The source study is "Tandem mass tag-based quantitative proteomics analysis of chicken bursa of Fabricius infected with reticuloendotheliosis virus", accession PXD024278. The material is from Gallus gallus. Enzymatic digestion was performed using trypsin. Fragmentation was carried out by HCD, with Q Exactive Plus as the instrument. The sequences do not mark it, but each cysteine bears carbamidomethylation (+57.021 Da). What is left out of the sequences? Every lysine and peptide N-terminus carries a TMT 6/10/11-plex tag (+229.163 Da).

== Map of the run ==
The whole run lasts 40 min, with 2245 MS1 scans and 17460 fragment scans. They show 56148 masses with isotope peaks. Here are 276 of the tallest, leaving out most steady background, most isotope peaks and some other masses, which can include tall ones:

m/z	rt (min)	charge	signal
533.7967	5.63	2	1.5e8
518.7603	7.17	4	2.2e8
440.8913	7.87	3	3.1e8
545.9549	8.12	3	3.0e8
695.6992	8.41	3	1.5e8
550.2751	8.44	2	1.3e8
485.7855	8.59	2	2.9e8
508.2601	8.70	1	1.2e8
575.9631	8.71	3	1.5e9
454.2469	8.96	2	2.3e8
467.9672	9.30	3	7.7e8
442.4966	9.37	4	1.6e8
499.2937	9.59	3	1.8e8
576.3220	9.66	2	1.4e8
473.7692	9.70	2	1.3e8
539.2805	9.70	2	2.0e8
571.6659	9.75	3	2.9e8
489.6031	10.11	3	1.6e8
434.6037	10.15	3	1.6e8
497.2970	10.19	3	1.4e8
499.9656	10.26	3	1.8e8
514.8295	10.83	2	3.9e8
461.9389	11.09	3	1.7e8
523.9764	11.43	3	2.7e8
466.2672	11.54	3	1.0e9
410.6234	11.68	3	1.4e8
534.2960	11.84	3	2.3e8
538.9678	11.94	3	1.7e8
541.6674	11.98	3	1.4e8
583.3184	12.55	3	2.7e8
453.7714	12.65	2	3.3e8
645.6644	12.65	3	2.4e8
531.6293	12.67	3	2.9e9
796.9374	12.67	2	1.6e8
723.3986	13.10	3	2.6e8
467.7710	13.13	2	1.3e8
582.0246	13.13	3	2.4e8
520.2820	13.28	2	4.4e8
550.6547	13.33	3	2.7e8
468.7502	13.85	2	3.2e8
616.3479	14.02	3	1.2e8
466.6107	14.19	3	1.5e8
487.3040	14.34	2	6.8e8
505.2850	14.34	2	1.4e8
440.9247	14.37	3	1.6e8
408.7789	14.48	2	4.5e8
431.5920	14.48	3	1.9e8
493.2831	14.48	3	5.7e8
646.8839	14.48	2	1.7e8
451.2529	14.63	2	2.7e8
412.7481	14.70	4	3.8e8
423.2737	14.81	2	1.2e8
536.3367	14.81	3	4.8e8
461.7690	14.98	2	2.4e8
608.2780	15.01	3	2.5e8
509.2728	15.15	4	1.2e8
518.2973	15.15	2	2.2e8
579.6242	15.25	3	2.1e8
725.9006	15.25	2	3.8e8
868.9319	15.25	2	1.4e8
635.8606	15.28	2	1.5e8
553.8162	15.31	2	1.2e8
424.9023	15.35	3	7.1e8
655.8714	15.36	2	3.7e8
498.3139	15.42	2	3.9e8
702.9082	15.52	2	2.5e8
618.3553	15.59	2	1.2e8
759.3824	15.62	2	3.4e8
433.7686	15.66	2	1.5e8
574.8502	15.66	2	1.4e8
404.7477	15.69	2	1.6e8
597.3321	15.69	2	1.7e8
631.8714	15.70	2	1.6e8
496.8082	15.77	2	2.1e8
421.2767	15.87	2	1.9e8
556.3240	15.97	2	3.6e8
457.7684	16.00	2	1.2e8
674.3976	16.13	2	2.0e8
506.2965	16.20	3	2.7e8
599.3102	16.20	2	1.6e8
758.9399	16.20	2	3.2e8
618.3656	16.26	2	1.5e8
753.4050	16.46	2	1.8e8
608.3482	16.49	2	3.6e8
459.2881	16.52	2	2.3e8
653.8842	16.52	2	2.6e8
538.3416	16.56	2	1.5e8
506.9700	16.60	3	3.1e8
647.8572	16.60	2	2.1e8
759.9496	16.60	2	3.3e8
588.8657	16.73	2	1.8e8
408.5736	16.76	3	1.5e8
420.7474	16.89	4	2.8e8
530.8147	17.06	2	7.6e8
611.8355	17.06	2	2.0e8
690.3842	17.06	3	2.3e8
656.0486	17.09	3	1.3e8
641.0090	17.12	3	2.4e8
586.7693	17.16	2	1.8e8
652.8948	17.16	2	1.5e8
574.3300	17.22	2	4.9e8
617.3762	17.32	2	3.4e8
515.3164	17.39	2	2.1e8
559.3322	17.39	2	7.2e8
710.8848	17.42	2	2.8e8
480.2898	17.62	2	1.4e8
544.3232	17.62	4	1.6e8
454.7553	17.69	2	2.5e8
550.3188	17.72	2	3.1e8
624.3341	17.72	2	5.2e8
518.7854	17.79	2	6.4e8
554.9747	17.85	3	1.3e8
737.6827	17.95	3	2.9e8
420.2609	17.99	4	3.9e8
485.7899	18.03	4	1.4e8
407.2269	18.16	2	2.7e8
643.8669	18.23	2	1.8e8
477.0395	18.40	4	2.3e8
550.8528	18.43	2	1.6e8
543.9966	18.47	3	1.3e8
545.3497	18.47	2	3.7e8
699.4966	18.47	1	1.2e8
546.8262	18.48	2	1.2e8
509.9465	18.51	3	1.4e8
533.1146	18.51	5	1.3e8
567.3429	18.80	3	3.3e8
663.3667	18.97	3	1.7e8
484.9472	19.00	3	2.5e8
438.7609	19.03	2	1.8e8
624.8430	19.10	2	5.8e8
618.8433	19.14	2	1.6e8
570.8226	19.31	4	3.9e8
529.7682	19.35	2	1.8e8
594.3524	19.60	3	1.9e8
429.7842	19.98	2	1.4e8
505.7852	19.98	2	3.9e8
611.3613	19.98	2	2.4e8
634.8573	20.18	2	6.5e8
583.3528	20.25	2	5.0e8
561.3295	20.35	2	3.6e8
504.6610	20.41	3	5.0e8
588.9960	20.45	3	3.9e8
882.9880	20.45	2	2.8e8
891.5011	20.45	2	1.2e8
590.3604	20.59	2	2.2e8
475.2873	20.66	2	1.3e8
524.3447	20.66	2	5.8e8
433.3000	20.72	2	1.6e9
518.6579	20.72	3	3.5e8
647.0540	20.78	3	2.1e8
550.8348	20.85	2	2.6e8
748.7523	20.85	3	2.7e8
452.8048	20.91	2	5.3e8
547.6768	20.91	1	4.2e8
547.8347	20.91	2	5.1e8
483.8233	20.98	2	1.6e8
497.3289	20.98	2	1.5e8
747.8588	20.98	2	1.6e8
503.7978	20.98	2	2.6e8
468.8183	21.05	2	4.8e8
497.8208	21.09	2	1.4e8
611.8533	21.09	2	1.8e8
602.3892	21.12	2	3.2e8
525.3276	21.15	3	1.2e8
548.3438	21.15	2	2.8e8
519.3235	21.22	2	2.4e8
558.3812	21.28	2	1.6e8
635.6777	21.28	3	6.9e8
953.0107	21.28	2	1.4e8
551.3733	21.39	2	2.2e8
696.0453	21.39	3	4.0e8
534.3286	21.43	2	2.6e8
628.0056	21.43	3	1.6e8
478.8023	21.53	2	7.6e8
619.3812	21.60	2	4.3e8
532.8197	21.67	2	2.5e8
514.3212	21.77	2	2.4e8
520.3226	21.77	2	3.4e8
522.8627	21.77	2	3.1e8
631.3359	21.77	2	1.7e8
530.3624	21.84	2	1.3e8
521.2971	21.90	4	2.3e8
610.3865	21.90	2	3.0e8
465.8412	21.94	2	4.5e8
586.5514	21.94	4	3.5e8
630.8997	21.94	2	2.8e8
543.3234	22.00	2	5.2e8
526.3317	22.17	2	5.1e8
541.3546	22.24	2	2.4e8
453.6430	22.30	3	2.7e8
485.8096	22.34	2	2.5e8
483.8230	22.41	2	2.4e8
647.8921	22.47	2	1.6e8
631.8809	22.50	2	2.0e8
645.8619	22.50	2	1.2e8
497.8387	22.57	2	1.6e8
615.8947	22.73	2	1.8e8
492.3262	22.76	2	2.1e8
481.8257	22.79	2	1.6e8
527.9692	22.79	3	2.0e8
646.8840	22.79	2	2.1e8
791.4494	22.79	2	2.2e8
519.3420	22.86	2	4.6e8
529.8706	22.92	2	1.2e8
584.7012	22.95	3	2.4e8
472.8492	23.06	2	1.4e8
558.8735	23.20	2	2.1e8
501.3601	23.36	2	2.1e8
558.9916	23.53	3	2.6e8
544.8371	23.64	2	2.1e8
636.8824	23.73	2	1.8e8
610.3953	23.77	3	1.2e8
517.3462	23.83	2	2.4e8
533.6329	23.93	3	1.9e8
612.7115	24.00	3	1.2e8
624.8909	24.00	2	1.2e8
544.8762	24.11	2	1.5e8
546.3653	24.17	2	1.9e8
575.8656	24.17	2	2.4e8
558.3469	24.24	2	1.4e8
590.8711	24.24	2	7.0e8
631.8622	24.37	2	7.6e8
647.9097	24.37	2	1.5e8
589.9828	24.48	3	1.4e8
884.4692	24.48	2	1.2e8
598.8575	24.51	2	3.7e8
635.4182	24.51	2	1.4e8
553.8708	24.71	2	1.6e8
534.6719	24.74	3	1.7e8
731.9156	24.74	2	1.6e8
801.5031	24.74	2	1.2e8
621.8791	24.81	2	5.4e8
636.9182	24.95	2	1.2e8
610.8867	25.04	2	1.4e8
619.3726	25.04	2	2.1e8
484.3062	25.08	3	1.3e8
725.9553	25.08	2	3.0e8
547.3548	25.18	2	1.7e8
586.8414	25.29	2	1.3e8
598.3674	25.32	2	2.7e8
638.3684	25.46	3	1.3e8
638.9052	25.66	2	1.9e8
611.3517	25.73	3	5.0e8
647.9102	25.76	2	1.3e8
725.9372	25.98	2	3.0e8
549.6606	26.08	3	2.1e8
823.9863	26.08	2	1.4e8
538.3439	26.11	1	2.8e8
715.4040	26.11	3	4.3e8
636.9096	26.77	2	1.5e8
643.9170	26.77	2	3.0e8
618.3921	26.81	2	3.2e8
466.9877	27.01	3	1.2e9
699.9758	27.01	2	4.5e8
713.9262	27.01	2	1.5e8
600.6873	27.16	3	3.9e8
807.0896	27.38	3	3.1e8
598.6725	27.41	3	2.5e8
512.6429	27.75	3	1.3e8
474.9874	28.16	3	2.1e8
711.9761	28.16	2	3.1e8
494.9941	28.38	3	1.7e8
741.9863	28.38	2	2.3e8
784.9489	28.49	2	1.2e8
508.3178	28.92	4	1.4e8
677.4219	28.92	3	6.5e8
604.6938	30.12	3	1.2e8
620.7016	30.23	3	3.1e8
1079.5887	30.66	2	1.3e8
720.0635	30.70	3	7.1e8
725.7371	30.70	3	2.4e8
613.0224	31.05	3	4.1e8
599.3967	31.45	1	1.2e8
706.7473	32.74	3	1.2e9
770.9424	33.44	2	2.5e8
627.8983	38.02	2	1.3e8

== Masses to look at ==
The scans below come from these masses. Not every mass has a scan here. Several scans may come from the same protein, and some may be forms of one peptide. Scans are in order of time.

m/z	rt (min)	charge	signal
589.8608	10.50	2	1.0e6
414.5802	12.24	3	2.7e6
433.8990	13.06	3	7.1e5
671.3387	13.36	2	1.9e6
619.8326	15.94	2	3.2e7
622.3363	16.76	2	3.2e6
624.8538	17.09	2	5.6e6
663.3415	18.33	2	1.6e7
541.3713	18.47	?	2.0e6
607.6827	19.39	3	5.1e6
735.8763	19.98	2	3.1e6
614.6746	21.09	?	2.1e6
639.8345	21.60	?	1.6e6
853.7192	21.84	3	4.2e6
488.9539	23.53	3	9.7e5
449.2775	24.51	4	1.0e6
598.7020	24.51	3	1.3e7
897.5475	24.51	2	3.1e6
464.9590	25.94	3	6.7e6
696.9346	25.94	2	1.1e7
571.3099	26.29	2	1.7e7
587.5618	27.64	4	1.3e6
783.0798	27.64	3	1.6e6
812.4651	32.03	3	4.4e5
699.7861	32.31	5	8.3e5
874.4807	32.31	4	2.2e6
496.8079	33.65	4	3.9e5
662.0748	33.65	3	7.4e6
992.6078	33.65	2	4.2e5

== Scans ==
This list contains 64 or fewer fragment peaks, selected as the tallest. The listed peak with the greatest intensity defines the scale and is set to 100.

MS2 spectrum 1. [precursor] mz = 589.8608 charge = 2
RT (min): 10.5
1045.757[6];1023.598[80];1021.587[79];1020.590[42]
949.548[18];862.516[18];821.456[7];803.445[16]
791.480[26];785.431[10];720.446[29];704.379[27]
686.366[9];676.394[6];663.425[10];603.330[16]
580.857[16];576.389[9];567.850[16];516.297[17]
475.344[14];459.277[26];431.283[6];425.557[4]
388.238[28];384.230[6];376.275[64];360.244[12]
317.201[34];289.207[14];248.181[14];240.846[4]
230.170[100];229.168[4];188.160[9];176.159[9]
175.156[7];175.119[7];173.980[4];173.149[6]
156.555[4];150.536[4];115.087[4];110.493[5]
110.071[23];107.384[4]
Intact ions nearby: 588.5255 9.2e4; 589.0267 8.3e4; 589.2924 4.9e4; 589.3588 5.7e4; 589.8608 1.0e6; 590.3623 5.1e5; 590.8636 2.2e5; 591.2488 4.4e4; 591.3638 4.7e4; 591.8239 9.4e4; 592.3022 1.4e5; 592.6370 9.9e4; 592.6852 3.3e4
Call: SAAGSTVK (prob. 99%)
From: Microtubule-associated protein (MAP4, A0A8V1A3F3)
Identified fragments:
230.170	tag ion
289.207	a1
317.201	b1
360.244	a2
376.275	y1
388.238	b2
431.283	a3
459.277	b3
475.344	y2
516.297	b4
576.389	y3
580.857	precursor-H2O++
603.330	b5
663.425	y4
686.366	b6-H2O
704.379	b6
720.446	y5
785.431	b7-H2O
791.480	y6
803.445	b7
862.516	y7

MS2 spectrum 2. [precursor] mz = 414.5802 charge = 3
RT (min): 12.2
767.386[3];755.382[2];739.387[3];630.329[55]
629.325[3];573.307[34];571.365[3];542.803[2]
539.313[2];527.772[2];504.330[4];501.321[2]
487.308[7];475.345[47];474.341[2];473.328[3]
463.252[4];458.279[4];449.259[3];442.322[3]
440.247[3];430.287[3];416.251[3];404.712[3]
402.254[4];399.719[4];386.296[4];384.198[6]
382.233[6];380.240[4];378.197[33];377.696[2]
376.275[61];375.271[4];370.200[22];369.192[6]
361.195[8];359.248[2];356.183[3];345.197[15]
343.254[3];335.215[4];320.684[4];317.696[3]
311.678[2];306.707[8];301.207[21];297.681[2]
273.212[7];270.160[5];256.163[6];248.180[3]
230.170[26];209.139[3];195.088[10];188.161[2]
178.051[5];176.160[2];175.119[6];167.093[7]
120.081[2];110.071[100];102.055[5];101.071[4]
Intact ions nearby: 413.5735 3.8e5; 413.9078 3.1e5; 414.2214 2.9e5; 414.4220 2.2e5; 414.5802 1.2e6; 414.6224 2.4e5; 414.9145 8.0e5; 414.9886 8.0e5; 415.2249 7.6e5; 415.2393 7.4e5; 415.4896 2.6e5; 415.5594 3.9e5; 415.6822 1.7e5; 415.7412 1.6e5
Call: DIN(+0.98)GHVK (prob. 99%)
From: Telomere-associated protein RIF1 (RIF1, E1C2U2)
Identified fragments:
110.071	immonium H
167.093	internal GH-CO
195.088	internal GH
230.170	tag ion
306.707	y3++
335.215	y4++
345.197	b1
359.248	y1-NH3
376.275	y1
384.198	b5++
430.287	a2
458.279	b2
475.345	y2
573.307	b3
630.329	b4
767.386	b5

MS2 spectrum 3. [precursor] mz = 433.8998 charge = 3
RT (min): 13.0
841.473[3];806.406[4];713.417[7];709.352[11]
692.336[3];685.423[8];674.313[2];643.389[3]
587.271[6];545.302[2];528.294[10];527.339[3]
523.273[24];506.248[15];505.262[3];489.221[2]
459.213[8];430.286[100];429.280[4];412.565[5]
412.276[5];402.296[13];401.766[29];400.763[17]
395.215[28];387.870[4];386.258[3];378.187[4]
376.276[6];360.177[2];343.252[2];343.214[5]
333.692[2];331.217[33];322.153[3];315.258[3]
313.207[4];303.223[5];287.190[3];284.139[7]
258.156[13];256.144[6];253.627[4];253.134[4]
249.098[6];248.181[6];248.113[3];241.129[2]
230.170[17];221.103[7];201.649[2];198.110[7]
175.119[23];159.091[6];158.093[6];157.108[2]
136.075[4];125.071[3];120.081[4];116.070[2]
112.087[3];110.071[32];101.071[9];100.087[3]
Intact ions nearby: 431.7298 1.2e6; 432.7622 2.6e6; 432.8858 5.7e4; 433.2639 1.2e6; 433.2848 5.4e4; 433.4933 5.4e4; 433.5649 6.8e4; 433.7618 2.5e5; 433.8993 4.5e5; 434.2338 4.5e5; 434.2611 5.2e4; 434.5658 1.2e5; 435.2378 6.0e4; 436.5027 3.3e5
Call: TVPWQHM(+15.99)R (prob. 99%)
From: AT-hook containing transcription factor 1 (AHCTF1, A0A8V0Y5R2)
Identified fragments:
101.071	immonium Q
110.071	immonium H
112.087	immonium R-NH3
157.108	y1-H2O
158.093	y1-NH3
159.091	immonium W
175.119	y1
230.170	tag ion
256.144	internal PW-CO
258.156	y2-CH4SO
284.139	internal PW
303.223	a1
322.153	y2
331.217	b1
395.215	y3-CH4SO
412.276	b2-H2O
412.565	precursor-CH4SO+++
430.286	b2
459.213	y3
523.273	y4-CH4SO
527.339	b3
587.271	y4
685.423	a4
709.352	y5-CH4SO
713.417	b4
806.406	y6-CH4SO
841.473	b5

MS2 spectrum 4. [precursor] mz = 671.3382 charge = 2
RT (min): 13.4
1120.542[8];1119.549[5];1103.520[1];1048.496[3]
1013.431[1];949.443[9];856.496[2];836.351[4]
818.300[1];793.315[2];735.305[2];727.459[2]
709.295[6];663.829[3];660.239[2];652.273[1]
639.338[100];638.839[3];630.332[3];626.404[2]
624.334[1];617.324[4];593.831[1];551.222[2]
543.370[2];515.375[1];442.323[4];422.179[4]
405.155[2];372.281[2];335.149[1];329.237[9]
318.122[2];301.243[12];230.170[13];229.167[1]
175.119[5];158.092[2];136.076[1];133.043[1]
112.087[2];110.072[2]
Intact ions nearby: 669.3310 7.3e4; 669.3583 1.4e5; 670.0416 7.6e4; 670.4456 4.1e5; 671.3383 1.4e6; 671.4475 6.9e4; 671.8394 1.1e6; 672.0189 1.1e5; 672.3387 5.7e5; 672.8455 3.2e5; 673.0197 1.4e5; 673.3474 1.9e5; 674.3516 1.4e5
Call: VLTM(+15.99)TESCR (prob. 99%)
From: 26S proteasome non-ATPase regulatory subunit 1 (PSMD1, Q5F418)
Identified fragments:
112.087	immonium R-NH3
133.043	immonium C(cam)
158.092	y1-NH3
175.119	y1
230.170	tag ion
301.243	a1
318.122	y2-NH3
329.237	b1
335.149	y2
405.155	y3-NH3
422.179	y3
442.323	b2
515.375	a3
543.370	b3
551.222	y4
626.404	b4-CH4SO
639.338	precursor-CH4SO++
652.273	y5
735.305	y6-CH4SO
836.351	y7-CH4SO
856.496	b6-CH4SO
949.443	y8-CH4SO
1013.431	y8

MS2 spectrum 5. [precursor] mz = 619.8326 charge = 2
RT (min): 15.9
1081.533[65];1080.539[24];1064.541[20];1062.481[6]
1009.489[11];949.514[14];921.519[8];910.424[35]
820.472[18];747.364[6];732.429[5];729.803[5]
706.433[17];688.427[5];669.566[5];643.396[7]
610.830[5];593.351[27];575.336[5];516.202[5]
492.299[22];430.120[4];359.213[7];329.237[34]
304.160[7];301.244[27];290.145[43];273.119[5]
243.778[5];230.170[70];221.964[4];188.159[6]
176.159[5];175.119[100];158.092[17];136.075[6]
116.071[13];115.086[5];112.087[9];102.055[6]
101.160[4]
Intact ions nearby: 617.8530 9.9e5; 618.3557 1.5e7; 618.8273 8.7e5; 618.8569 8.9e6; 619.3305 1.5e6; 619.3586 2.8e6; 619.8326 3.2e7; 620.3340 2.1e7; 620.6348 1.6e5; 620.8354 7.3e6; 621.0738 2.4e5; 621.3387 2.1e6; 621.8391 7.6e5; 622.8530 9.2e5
Call: VYTLNEDR (prob. 99%)
From: SMEK homolog 1 (PPP4R3A, A0A8V0YRN0)
Identified fragments:
102.055	immonium E
112.087	immonium R-NH3
136.075	immonium Y
158.092	y1-NH3
175.119	y1
230.170	tag ion
273.119	y2-NH3
290.145	y2
301.244	a1
329.237	b1
492.299	b2
516.202	y4-NH3
575.336	b3-H2O
593.351	b3
610.830	precursor-H2O++
688.427	b4-H2O
706.433	b4
747.364	y6
820.472	b5
910.424	y7
921.519	a6
949.514	b6
1064.541	b7

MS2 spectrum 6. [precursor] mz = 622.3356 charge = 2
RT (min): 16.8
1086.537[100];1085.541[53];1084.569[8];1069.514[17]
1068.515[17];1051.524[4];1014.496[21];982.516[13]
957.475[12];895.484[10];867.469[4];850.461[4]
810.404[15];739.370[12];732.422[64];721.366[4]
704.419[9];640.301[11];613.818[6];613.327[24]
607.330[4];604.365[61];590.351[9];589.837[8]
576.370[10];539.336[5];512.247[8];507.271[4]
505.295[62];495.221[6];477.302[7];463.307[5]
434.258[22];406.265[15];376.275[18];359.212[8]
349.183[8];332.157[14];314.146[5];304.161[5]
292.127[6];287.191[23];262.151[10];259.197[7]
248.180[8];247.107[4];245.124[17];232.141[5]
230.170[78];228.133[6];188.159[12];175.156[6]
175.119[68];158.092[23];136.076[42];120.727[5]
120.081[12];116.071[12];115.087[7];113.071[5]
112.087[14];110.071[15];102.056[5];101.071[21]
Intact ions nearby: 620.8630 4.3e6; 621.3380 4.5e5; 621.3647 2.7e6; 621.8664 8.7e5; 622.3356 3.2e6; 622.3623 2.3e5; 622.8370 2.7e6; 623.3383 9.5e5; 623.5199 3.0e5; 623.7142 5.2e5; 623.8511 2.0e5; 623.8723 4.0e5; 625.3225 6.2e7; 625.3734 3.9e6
Call: GFAVQYSSR (prob. 99%)
From: Integrator complex subunit 1 (INTS1, A0A8V0Z496)
Identified fragments:
101.071	immonium Q
112.087	immonium R-NH3
120.081	immonium F
136.076	immonium Y
158.092	y1-NH3
175.119	y1
228.133	internal VQ
230.170	tag ion
245.124	y2-NH3
259.197	a1
262.151	y2
287.191	b1
292.127	internal QY
332.157	y3-NH3
349.183	y3
406.265	a2
434.258	b2
477.302	a3
495.221	y4-NH3
505.295	b3
512.247	y4
576.370	a4
604.365	b4
613.327	precursor-H2O++
613.818	precursor-NH3++
640.301	y5
721.366	y6-H2O
732.422	b5
739.370	y6
810.404	y7
895.484	b6
957.475	y8
982.516	b7

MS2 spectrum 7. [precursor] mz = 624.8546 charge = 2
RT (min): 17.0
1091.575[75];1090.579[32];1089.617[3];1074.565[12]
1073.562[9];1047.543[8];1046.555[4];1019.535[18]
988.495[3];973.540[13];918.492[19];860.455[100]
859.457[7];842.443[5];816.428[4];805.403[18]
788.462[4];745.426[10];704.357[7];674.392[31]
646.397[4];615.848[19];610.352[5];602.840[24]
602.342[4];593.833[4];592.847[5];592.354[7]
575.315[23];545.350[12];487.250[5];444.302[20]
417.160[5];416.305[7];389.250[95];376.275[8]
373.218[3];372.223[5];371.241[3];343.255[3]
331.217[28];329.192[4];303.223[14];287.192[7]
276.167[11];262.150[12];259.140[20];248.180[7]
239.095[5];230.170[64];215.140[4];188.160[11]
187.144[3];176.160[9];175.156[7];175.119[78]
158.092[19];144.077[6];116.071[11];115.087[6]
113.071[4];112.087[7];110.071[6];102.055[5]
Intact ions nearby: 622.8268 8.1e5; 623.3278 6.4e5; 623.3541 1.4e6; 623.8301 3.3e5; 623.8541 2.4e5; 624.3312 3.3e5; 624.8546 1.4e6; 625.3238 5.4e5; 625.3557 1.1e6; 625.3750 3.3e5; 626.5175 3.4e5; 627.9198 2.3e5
Call: TITEADLTR (prob. 99%)
From: SAM domain-containing protein (A0A8V0X3D0)
Identified fragments:
102.055	immonium E
112.087	immonium R-NH3
158.092	y1-NH3
175.119	y1
187.144	internal IT-CO
215.140	internal IT
230.170	tag ion
259.140	y2-NH3
276.167	y2
303.223	a1
331.217	b1
371.241	y3-H2O
372.223	y3-NH3
389.250	y3
416.305	a2
417.160	internal TEAD
444.302	b2
487.250	y4-NH3
545.350	b3
575.315	y5
615.848	precursor-H2O++
646.397	a4
674.392	b4
704.357	y6
745.426	b5
805.403	y7
842.443	b6-H2O
860.455	b6
918.492	y8
973.540	b7

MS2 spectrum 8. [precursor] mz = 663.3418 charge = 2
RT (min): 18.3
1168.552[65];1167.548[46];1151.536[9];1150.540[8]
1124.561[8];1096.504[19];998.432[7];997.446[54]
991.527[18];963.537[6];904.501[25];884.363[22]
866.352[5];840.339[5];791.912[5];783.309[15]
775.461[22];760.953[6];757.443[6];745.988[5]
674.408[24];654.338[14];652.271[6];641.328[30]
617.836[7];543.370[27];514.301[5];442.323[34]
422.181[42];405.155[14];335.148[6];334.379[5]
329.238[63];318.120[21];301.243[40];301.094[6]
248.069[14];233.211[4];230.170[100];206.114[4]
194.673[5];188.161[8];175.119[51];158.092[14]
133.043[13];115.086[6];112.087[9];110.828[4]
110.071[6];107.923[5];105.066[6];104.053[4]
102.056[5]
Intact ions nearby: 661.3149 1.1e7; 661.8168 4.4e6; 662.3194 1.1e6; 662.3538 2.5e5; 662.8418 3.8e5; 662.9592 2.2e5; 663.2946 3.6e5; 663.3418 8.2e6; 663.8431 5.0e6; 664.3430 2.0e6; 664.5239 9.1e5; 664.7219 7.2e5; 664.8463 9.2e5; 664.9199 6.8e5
Against scan 4, this peptide measures about 15.99 Da lighter. Shared peaks include scan 4's b1, b2, b3, y1, y2, y3 and y5. Shifted by that mass: that scan's y8 to 997.446.
Call: VLTMTESCR (prob. 99%)
From: 26S proteasome non-ATPase regulatory subunit 1 (PSMD1, Q5F418)
Identified fragments:
102.056	immonium E
104.053	immonium M
112.087	immonium R-NH3
133.043	immonium C(cam)
158.092	y1-NH3
175.119	y1
230.170	tag ion
248.069	internal SC
301.243	a1
318.120	y2-NH3
329.238	b1
335.148	y2
405.155	y3-NH3
422.181	y3
442.323	b2
543.370	b3
652.271	y5
654.338	precursor-H2O++
674.408	b4
757.443	b5-H2O
775.461	b5
783.309	y6
866.352	y7-H2O
884.363	y7
904.501	b6
963.537	a7
991.527	b7
997.446	y8

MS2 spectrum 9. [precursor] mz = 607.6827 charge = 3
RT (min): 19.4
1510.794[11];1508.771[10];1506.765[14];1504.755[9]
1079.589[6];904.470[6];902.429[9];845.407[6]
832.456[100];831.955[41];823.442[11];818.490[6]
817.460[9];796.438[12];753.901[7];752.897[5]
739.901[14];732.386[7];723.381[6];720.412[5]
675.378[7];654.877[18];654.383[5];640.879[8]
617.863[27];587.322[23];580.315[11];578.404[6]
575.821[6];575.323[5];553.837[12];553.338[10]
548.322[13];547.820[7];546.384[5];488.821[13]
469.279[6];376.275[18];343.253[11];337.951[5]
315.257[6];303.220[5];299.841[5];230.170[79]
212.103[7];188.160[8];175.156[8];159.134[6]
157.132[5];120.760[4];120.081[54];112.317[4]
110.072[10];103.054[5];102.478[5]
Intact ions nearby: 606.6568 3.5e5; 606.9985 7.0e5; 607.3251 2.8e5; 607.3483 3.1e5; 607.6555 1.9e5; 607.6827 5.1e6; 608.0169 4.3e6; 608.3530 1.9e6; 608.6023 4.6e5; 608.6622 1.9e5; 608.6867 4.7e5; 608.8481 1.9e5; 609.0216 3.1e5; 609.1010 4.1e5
Call: LEDEEGWKK (prob. 99%)
From: Gem-associated protein 2 (GEMIN2, A0A8V0XY21)
Identified fragments:
230.170	tag ion
315.257	a1
343.253	b1
376.275	y1
488.821	y4++
553.338	y5++
553.837	y5++ iso1
587.322	b3
617.863	y6++
675.378	y7++
723.381	b8++
739.901	y8++
845.407	b5
902.429	b6

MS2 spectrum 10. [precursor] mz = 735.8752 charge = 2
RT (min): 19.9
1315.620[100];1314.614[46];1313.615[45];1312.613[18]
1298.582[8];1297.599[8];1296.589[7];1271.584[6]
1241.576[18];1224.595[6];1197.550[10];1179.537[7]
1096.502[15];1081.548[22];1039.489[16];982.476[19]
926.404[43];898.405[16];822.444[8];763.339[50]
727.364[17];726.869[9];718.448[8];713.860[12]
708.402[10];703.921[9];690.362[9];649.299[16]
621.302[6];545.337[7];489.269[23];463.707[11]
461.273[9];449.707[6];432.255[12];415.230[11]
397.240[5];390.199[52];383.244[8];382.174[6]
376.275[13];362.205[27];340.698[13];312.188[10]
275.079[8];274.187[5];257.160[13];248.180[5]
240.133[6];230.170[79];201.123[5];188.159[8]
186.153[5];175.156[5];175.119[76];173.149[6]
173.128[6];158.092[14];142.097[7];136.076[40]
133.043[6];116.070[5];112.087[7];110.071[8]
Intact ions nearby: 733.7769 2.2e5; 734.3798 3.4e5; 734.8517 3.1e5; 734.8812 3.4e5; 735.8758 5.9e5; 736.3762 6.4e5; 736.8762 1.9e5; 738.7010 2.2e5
Call: CVCNYLGTVR (prob. 99%)
From: Laminin subunit beta-1 (LAMB1, A0A8V0Y380)
Identified fragments:
112.087	immonium R-NH3
133.043	immonium C(cam)
136.076	immonium Y
158.092	y1-NH3
173.128	internal TV-CO
175.119	y1
201.123	internal TV
230.170	tag ion
257.160	y2-NH3
274.187	y2
275.079	internal CN
362.205	a1
390.199	b1
415.230	y4-NH3
432.255	y4
461.273	a2
489.269	b2
545.337	y5
621.302	a3
649.299	b3
708.402	y6
726.869	precursor-H2O++
727.364	precursor-NH3++
763.339	b4
822.444	y7
898.405	a5
926.404	b5
982.476	y8
1039.489	b6
1081.548	y9
1096.502	b7
1179.537	b8-H2O
1197.550	b8

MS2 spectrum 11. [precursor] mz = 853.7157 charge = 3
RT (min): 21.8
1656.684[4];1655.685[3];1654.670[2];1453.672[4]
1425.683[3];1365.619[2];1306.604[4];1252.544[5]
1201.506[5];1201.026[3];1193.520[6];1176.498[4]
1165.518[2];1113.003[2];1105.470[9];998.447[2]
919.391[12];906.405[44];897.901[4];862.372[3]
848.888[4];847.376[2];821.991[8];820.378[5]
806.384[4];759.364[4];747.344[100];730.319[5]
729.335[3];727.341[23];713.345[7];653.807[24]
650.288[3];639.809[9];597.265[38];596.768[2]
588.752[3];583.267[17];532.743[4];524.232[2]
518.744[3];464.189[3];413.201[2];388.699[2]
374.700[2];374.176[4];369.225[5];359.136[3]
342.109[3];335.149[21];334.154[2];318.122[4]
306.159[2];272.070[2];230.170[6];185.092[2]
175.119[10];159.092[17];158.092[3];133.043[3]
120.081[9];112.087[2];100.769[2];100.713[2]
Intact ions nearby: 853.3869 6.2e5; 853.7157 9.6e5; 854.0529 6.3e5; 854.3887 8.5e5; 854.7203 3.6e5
Call: TCRECQELFWGDPSVECR via the M+1 peak (prob. 90%)
From: Laminin subunit beta-1 (LAMB1, A0A8V0Y380)
Identified fragments:
112.087	immonium R-NH3
120.081	immonium F
133.043	immonium C(cam)
158.092	y1-NH3
159.092	immonium W
175.119	y1
185.092	internal PS
230.170	tag ion
306.159	internal FW-CO
318.122	y2-NH3
334.154	internal FW
335.149	y2
359.136	internal WGD
374.176	y6++
388.699	b4++
413.201	internal PSVE
464.189	y3
524.232	b6-NH3++
532.743	b6++
588.752	b7-NH3++
597.265	b7++
650.288	y5
653.807	b8++
727.341	b9++
729.335	y6-H2O
730.319	y6-NH3
747.344	y6
759.364	b4-NH3
820.378	b10++
847.376	precursor-H2O+++
848.888	b11++
862.372	y7
906.405	b12++
919.391	y8
998.447	b14++
1105.470	y9
1176.498	b7-NH3
1193.520	b7
1252.544	y10
1306.604	b8
1365.619	y11
1425.683	a9
1453.672	b9

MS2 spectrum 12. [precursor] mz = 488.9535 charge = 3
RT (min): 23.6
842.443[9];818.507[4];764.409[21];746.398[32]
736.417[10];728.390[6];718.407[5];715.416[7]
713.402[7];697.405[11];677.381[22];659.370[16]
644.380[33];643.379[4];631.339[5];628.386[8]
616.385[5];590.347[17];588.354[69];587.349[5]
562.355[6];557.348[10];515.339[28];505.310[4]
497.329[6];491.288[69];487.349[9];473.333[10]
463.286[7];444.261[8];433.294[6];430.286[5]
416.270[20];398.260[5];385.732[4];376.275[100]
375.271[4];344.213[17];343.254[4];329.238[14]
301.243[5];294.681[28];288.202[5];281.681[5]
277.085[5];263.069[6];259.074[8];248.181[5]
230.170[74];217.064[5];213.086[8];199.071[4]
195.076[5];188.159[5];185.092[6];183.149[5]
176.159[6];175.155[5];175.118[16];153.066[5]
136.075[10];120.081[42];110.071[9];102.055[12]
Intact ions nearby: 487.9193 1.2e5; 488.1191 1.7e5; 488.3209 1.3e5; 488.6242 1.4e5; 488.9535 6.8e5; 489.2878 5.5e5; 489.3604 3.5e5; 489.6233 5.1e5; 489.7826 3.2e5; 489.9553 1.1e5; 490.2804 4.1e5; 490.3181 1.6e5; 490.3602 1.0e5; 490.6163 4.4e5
Call: NFVSSLPDK (prob. 99%)
From: Multidrug resistance-associated protein 1 (ABCC1, Q5F364)
Identified fragments:
120.081	immonium F
185.092	internal PD-CO
213.086	internal PD
230.170	tag ion
294.681	y3++
344.213	b1
376.275	y1
385.732	y5-H2O++
463.286	a2
562.355	a3
588.354	y3
590.347	b3
659.370	b4-H2O
677.381	b4
736.417	a5
746.398	b5-H2O
764.409	b5

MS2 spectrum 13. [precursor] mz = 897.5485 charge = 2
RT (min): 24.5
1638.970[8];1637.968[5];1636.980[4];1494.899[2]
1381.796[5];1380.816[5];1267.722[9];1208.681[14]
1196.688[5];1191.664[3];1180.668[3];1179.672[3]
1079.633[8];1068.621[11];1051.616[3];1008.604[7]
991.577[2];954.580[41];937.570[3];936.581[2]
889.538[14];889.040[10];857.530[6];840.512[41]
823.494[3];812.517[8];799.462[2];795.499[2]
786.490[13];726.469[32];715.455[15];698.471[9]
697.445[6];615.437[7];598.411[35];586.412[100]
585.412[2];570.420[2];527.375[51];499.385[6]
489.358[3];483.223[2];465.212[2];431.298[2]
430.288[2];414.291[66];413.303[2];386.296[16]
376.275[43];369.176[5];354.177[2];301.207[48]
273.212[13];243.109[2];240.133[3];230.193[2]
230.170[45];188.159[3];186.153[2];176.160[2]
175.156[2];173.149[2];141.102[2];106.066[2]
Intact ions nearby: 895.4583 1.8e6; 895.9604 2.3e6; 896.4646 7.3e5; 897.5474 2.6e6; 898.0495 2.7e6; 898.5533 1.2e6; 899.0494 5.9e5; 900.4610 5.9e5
Call: AIIAQNPAAEPLK (prob. 99%)
From: Laminin subunit beta-1 (LAMB1, A0A8V0Y380)
Identified fragments:
230.170	tag ion
240.133	internal PAA
243.109	internal QN
273.212	a1
301.207	b1
354.177	internal NPAA
369.176	internal PAAE
376.275	y1
386.296	a2
414.291	b2
489.358	y2
499.385	a3
527.375	b3
570.420	a4
586.412	y3
598.411	b4
697.445	y4-H2O
698.471	a5
715.455	y4
726.469	b5
786.490	y5
812.517	a6
823.494	b6-NH3
840.512	b6
857.530	y6
889.040	precursor-NH3++
889.538	precursor-NH3++ iso1
937.570	b7
954.580	y7
991.577	b8-NH3
1008.604	b8
1068.621	y8
1079.633	b9
1191.664	b10-NH3
1196.688	y9
1208.681	b10
1267.722	y10
1380.816	y11

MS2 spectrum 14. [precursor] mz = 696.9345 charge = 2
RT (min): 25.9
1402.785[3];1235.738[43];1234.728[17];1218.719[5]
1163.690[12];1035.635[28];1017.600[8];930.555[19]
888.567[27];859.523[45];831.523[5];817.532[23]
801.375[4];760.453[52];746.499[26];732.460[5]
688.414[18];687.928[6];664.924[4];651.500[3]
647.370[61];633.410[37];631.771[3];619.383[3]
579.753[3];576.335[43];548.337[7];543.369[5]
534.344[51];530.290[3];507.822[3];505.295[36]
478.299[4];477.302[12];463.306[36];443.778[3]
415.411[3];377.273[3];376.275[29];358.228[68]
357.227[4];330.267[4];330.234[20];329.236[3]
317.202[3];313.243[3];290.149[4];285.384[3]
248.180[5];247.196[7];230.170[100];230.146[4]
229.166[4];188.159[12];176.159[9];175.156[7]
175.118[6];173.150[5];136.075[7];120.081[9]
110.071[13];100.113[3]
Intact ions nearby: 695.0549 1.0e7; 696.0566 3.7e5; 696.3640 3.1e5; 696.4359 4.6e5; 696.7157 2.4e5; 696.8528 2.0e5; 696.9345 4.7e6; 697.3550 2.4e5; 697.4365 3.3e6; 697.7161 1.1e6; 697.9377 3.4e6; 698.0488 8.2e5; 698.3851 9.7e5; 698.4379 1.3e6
Call: QFAALVASK (prob. 99%)
From: 26S proteasome non-ATPase regulatory subunit 1 (PSMD1, Q5F418)
Identified fragments:
120.081	immonium F
230.170	tag ion
290.149	internal FAA
330.234	a1
358.228	b1
376.275	y1
463.306	y2
477.302	a2
505.295	b2
534.344	y3
548.337	a3
576.335	b3
633.410	y4
647.370	b4
687.928	precursor-H2O++
688.414	precursor-NH3++
732.460	a5
746.499	y5
760.453	b5
817.532	y6
831.523	a6
859.523	b6
888.567	y7
930.555	b7
1017.600	b8
1035.635	y8

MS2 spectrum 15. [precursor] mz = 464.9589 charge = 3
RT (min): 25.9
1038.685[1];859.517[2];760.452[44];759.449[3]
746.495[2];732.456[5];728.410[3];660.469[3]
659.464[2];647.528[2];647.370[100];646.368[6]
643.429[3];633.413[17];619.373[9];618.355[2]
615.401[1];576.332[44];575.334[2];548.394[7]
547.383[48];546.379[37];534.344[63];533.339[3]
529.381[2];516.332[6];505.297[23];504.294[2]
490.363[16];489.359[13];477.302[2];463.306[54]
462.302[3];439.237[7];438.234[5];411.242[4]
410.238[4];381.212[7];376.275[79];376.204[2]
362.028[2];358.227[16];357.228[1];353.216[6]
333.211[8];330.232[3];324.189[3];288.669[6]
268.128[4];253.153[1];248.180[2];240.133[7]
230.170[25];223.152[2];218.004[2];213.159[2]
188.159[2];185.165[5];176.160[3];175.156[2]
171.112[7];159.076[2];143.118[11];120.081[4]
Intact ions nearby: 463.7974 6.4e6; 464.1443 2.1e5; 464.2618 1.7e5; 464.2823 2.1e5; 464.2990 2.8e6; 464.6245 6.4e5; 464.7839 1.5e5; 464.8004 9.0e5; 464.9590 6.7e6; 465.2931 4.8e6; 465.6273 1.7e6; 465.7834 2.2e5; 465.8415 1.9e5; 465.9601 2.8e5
The same neutral mass as scan 14, at another charge and at about the same time. Recurring here: that scan's b4, b5, b6, y1, y2, y3, y4 and y5.
Call: QFAALVASK (prob. 99%)
From: 26S proteasome non-ATPase regulatory subunit 1 (PSMD1, Q5F418)
Identified fragments:
120.081	immonium F
143.118	internal VA-CO
159.076	internal AS
171.112	internal VA
185.165	internal LV-CO
213.159	internal LV
223.152	y2-H2O++
230.170	tag ion
330.232	a1
358.227	b1
376.275	y1
463.306	y2
477.302	a2
505.297	b2
516.332	y3-H2O
534.344	y3
576.332	b3
615.401	y4-H2O
619.373	a4
633.413	y4
647.370	b4
732.456	a5
746.495	y5
760.452	b5
859.517	b6

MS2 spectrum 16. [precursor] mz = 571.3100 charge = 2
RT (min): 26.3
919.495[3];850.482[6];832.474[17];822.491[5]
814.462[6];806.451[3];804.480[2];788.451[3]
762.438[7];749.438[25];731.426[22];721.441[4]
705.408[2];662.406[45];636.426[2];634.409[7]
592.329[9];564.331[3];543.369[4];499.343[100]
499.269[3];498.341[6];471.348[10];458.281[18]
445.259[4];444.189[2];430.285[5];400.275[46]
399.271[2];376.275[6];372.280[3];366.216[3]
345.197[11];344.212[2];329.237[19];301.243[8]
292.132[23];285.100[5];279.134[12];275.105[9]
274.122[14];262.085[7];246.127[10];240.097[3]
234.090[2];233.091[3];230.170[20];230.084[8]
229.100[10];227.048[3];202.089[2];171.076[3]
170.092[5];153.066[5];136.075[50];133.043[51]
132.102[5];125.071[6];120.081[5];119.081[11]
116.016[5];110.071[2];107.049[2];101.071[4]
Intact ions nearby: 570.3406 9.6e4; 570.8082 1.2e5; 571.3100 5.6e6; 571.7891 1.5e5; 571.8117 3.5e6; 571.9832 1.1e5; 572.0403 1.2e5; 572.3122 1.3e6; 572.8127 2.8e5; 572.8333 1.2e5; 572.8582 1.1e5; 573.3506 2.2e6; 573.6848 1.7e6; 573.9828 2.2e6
Call: VAVYSTCL (prob. 99%)
From: Laminin subunit beta-1 (LAMB1, A0A8V0Y380)
Identified fragments:
132.102	y1
133.043	immonium C(cam)
136.075	immonium Y
230.170	tag ion
234.090	internal TC-CO
262.085	internal TC
274.122	y2-H2O
292.132	y2
301.243	a1
329.237	b1
372.280	a2
400.275	b2
471.348	a3
499.343	b3
634.409	a4
662.406	b4
721.441	a5
731.426	b5-H2O
749.438	b5
822.491	a6
832.474	b6-H2O
850.482	b6

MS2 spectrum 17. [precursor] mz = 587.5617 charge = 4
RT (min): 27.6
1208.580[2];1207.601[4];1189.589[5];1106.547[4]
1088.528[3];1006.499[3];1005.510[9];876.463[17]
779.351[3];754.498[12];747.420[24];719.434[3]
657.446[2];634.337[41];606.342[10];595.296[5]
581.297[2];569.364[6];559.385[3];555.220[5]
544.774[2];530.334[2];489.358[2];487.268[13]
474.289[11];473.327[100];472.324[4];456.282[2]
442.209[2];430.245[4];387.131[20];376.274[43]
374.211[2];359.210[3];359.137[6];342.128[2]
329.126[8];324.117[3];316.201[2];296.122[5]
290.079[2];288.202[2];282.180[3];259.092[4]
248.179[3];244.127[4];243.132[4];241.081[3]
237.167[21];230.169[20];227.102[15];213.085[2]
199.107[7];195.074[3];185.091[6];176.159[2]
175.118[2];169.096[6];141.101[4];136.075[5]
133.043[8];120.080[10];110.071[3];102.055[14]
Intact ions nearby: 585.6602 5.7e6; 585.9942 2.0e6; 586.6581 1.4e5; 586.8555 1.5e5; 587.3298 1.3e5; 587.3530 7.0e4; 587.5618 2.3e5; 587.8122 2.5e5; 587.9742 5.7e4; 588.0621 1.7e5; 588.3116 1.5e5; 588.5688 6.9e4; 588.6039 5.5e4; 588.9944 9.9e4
Call: EAGFLEETTPECPALPK (prob. 99%)
From: AT-hook containing transcription factor 1 (AHCTF1, A0A8V0Y5R2)
Identified fragments:
102.055	immonium E
120.080	immonium F
133.043	immonium C(cam)
141.101	internal PA-CO
169.096	internal PA
199.107	internal TP
227.102	internal PE
230.169	tag ion
237.167	y2++
241.081	internal EE-H2O
243.132	internal LE
259.092	internal EE
282.180	internal PAL
290.079	internal EC
329.126	internal CPA
359.210	b1
376.274	y1
387.131	internal PEC
430.245	b2
442.209	internal CPAL
473.327	y2
487.268	b3
555.220	internal PECPA
606.342	a4
634.337	b4
657.446	y4
747.420	b5
754.498	y5
876.463	b6
1005.510	b7
1106.547	b8
1189.589	b9-H2O
1207.601	b9

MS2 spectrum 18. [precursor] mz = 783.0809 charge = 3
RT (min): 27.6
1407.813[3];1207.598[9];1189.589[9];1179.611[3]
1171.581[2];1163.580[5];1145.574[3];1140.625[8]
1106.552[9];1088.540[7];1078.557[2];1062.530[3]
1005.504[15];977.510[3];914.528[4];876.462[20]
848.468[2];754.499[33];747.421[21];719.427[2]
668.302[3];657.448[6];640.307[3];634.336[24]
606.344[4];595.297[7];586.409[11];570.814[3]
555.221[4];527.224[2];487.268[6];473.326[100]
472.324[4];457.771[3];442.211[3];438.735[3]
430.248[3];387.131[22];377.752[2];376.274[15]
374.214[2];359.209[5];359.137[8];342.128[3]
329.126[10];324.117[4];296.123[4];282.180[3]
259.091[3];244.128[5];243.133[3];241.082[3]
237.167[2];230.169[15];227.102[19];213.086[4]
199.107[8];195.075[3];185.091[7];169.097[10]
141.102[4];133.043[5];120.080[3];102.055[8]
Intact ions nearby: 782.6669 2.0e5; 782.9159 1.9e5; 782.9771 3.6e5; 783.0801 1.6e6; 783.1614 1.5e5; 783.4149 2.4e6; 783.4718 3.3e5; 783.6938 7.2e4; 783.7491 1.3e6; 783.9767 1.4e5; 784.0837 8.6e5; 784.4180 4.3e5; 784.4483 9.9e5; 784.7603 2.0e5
The same neutral mass as scan 17, at another charge and at about the same time. Shared peaks include scan 17's b7, b8, b9, y1, y2, y2++, y4 and y5.
Call: EAGFLEETTPECPALPK (prob. 99%)
From: AT-hook containing transcription factor 1 (AHCTF1, A0A8V0Y5R2)
Identified fragments:
102.055	immonium E
120.080	immonium F
133.043	immonium C(cam)
141.102	internal PA-CO
169.097	internal PA
199.107	internal TP
227.102	internal PE
230.169	tag ion
237.167	y2++
241.082	internal EE-H2O
243.133	internal LE
259.091	internal EE
282.180	internal PAL
329.126	internal CPA
359.209	b1
376.274	y1
377.752	y5++
387.131	internal PEC
430.248	b2
442.211	internal CPAL
457.771	y6++
473.326	y2
487.268	b3
555.221	internal PECPA
570.814	y8++
586.409	y3
606.344	a4
634.336	b4
657.448	y4
668.302	internal PECPAL
719.427	a5
747.421	b5
754.499	y5
848.468	a6
876.462	b6
914.528	y6
977.510	a7
1005.504	b7
1078.557	a8
1088.540	b8-H2O
1106.552	b8
1140.625	y8
1179.611	a9
1189.589	b9-H2O
1207.598	b9

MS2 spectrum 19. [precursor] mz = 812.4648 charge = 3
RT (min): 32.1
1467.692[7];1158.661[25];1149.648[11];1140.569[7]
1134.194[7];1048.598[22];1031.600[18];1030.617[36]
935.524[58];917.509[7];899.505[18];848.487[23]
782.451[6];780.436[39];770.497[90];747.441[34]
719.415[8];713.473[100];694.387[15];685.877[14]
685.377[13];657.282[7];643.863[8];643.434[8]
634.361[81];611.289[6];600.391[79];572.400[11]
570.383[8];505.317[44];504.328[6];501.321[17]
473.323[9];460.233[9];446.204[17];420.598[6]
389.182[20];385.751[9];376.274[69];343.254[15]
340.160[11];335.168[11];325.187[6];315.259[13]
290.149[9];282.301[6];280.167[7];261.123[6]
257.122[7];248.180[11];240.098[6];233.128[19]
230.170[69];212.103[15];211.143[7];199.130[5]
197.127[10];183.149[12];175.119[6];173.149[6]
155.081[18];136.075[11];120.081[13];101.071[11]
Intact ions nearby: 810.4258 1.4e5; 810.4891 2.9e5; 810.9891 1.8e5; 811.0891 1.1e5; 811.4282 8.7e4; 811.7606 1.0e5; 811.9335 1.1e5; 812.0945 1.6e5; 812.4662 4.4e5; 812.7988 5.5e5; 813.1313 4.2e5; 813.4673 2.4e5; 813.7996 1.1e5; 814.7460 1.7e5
Call: ITGVIGPYQQTLSTLEEK (prob. 99%)
From: Laminin subunit beta-1 (LAMB1, A0A8V0Y380)
Identified fragments:
101.071	immonium Q
136.075	immonium Y
155.081	internal GP
230.170	tag ion
233.128	internal PY-CO
257.122	internal QQ
261.123	internal PY
315.259	a1
343.254	b1
376.274	y1
389.182	internal PYQ
446.204	internal GPYQ
473.323	a3
501.321	b3
505.317	y2
600.391	b4
634.361	y3
694.387	y10-H2O++
713.473	b5
747.441	y4
770.497	b6
848.487	y5
917.509	y6-H2O
935.524	y6
1030.617	b8
1048.598	y7
1149.648	y8
1158.661	b9

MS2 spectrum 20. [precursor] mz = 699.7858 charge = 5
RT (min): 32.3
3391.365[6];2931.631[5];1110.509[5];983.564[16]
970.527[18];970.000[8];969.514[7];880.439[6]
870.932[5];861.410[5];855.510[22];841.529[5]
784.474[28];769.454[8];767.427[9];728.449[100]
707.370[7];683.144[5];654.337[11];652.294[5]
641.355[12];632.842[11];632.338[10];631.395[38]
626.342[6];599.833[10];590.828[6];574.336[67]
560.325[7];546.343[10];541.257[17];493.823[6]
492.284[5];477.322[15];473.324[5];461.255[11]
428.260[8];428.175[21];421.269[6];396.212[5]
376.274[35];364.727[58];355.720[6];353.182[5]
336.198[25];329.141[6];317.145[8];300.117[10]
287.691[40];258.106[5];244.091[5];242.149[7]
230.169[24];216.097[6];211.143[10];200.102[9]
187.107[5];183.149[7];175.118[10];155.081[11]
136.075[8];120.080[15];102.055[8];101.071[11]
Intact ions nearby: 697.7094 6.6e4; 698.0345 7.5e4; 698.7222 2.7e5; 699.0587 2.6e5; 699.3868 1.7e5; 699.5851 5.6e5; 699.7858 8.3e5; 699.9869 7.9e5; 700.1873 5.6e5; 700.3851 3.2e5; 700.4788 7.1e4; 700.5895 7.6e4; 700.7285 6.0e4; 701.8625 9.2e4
Call: GSSLPLAQNTTMAQELQPSDQLLLPGPTK via the M+1 peak (prob. 90%)
From: AT-hook containing transcription factor 1 (AHCTF1, A0A8V0Y5R2)
Identified fragments:
101.071	immonium Q
102.055	immonium E
155.081	internal PG
183.149	internal LP-CO
200.102	internal AQ
211.143	internal LP
216.097	internal NT
230.169	tag ion
242.149	internal LQ
244.091	internal DQ
258.106	internal QE
287.691	y3++
300.117	internal PSD
317.145	internal NTT
353.182	internal PGPT
355.720	y5-H2O++
364.727	y5++
376.274	y1
421.269	y6++
428.175	internal QPSD
461.255	b3
477.322	y2
541.257	internal PSDQL
546.343	a4
574.336	b4
631.395	y4
728.449	y5
784.474	b6
841.529	y6
855.510	b7
983.564	b8

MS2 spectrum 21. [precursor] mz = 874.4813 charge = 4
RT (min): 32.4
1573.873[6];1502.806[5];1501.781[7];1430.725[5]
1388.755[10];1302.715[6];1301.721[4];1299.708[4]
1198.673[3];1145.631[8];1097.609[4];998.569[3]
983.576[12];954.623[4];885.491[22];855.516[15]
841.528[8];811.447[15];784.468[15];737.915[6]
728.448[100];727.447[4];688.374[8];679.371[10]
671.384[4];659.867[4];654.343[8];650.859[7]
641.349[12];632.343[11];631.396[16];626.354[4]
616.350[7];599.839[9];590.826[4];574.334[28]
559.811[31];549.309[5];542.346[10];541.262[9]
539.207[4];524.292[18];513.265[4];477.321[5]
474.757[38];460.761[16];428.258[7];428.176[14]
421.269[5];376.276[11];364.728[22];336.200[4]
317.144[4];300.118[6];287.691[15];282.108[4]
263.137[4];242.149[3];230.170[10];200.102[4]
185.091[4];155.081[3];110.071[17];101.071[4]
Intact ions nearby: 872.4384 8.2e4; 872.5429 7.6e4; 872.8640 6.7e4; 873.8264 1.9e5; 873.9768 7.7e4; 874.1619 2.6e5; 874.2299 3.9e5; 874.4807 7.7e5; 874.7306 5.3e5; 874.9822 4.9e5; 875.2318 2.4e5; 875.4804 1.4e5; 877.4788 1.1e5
Call: GSSLPLAQNTTMAQELQPSDQLLLPGPTK via the M+1 peak (prob. 99%)
From: AT-hook containing transcription factor 1 (AHCTF1, A0A8V0Y5R2)
Identified fragments:
101.071	immonium Q
155.081	internal PG
185.091	internal PS
200.102	internal AQ
230.170	tag ion
242.149	internal LQ
282.108	internal PSD-H2O
287.691	y3++
300.118	internal PSD
317.144	internal NTT
364.728	y5++
376.276	y1
421.269	y6++
428.176	internal QPSD
477.321	y2
541.262	internal PSDQL
574.334	b4
631.396	y4
654.343	internal PSDQLL
671.384	b5
728.448	y5
784.468	b6
841.528	y6
855.516	b7
954.623	y7
983.576	b8
1097.609	b9
1198.673	b10
1299.708	b11
1430.725	b12
1501.781	b13

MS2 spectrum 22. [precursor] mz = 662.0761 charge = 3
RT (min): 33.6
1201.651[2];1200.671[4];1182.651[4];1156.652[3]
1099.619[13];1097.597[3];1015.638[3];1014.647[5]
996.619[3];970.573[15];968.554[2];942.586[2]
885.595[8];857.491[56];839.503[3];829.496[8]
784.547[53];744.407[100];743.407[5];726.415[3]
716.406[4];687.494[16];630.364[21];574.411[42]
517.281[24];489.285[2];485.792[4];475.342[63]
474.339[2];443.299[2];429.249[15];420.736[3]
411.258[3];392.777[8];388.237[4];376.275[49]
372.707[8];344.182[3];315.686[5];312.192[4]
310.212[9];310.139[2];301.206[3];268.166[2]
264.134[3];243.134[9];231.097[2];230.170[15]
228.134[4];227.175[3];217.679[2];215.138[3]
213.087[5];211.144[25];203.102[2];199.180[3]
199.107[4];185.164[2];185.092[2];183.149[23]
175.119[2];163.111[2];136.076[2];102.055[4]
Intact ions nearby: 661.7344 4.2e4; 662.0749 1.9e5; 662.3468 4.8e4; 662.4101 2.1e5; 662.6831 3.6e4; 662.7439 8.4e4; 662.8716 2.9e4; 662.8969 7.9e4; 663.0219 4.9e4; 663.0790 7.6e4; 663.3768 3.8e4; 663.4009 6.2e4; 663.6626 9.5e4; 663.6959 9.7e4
Call: ASELNLLETPLVVK (prob. 99%)
From: AT-hook containing transcription factor 1 (AHCTF1, A0A8V0Y5R2)
Identified fragments:
102.055	immonium E
183.149	internal PL-CO
199.107	internal TP
199.180	internal LL-CO
203.102	internal ET-CO
211.144	internal PL
213.087	internal ET-H2O
215.138	internal EL-CO
227.175	internal LL
228.134	internal LN
230.170	tag ion
231.097	internal ET
243.134	internal EL
301.206	b1
310.212	internal PLV
312.192	internal TPL
344.182	internal LET
376.275	y1
388.237	b2
392.777	y5++
411.258	internal TPLV
443.299	y6++
475.342	y2
489.285	a3
517.281	b3
574.411	y3
630.364	b4
687.494	y4
744.407	b5
784.547	y5
829.496	a6
857.491	b6
885.595	y6
970.573	b7
996.619	y7-H2O
1099.619	b8
1182.651	b9-H2O
1200.671	b9

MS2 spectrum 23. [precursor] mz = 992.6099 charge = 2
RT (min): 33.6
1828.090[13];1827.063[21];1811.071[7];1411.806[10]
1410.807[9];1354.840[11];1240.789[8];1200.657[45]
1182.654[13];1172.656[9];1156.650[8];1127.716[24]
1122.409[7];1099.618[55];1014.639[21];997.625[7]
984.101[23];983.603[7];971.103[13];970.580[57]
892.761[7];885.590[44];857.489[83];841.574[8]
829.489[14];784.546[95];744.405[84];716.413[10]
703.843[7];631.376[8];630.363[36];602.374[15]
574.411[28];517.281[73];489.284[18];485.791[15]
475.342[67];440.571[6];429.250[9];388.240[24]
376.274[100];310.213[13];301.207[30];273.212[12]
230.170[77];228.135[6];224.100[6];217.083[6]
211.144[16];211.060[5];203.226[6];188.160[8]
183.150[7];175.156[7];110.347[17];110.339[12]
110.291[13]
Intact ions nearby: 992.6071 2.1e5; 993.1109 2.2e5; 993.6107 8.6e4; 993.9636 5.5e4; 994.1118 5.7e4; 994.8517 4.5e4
Same neutral mass as scan 22, at another charge and at about the same time. Shared peaks include scan 22's b7, b8, b9, y1, y2, y3, y5 and y6.
Call: ASELNLLETPLVVK (prob. 99%)
From: AT-hook containing transcription factor 1 (AHCTF1, A0A8V0Y5R2)
Identified fragments:
183.150	internal PL-CO
211.144	internal PL
217.083	internal SE
228.135	internal LN
230.170	tag ion
273.212	a1
301.207	b1
310.213	internal PLV
376.274	y1
388.240	b2
475.342	y2
489.284	a3
517.281	b3
574.411	y3
630.363	b4
716.413	a5
744.405	b5
784.546	y5
829.489	a6
857.489	b6
885.590	y6
970.580	b7
983.603	precursor-H2O++
984.101	precursor-NH3++
997.625	y7-NH3
1014.639	y7
1099.618	b8
1127.716	y8
1182.654	b9-H2O
1200.657	b9
1240.789	y9
1354.840	y10
1410.807	b11
1411.806	b11 iso1

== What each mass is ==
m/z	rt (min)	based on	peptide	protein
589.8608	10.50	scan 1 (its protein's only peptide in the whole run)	SAAGSTVK	MAP4 (rests on one peptide)
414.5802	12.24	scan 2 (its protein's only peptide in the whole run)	DIN(+0.98)GHVK	RIF1 (rests on one peptide)
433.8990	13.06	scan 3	TVPWQHM(+15.99)R	AHCTF1
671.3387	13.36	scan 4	VLTM(+15.99)TESCR	PSMD1
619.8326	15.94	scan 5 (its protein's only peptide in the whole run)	VYTLNEDR	PPP4R3A (rests on one peptide)
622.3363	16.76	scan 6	GFAVQYSSR	INTS1
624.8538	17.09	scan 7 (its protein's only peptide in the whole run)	TITEADLTR	SAM domain-containing protein (A0A8V0X3D0) (rests on one peptide)
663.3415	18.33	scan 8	VLTMTESCR	PSMD1
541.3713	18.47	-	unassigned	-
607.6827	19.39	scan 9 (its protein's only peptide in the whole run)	LEDEEGWKK	GEMIN2 (rests on one peptide)
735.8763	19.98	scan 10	CVCNYLGTVR	LAMB1
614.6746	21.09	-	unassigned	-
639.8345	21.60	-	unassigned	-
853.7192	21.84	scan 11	TCRECQELFWGDPSVECR via the M+1 peak	LAMB1
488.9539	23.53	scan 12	NFVSSLPDK	ABCC1
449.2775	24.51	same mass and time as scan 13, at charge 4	AIIAQNPAAEPLK	LAMB1
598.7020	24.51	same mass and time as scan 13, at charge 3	AIIAQNPAAEPLK	LAMB1
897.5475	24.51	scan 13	AIIAQNPAAEPLK	LAMB1
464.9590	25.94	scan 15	QFAALVASK	PSMD1
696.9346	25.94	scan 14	QFAALVASK	PSMD1
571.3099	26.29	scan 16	VAVYSTCL	LAMB1
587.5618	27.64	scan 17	EAGFLEETTPECPALPK	AHCTF1
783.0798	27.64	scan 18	EAGFLEETTPECPALPK	AHCTF1
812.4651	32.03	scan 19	ITGVIGPYQQTLSTLEEK	LAMB1
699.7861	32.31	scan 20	GSSLPLAQNTTMAQELQPSDQLLLPGPTK via the M+1 peak	AHCTF1
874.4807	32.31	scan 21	GSSLPLAQNTTMAQELQPSDQLLLPGPTK via the M+1 peak	AHCTF1
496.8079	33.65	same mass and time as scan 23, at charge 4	ASELNLLETPLVVK	AHCTF1
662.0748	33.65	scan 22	ASELNLLETPLVVK	AHCTF1
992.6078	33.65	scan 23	ASELNLLETPLVVK	AHCTF1

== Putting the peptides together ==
- Scans 3, 17, 18, 20, 21, 22 and 23: 4 peptides of AT-hook containing transcription factor 1 (AHCTF1, A0A8V0Y5R2). These scans cover residues 838-845, 1167-1180, 1389-1405 and 1909-1937 of its 2277 residues.
- Scans 4, 8, 14 and 15: 2 peptides of 26S proteasome non-ATPase regulatory subunit 1 (PSMD1, Q5F418). These scans cover residues 58-66 and 893-901 of its 955 residues.
- Scans 10, 11, 13, 16 and 19: 5 peptides of Laminin subunit beta-1 (LAMB1, A0A8V0Y380). These scans cover residues 1026-1035, 1112-1129, 1208-1225, 1231-1243 and 1778-1785 of its 1785 residues.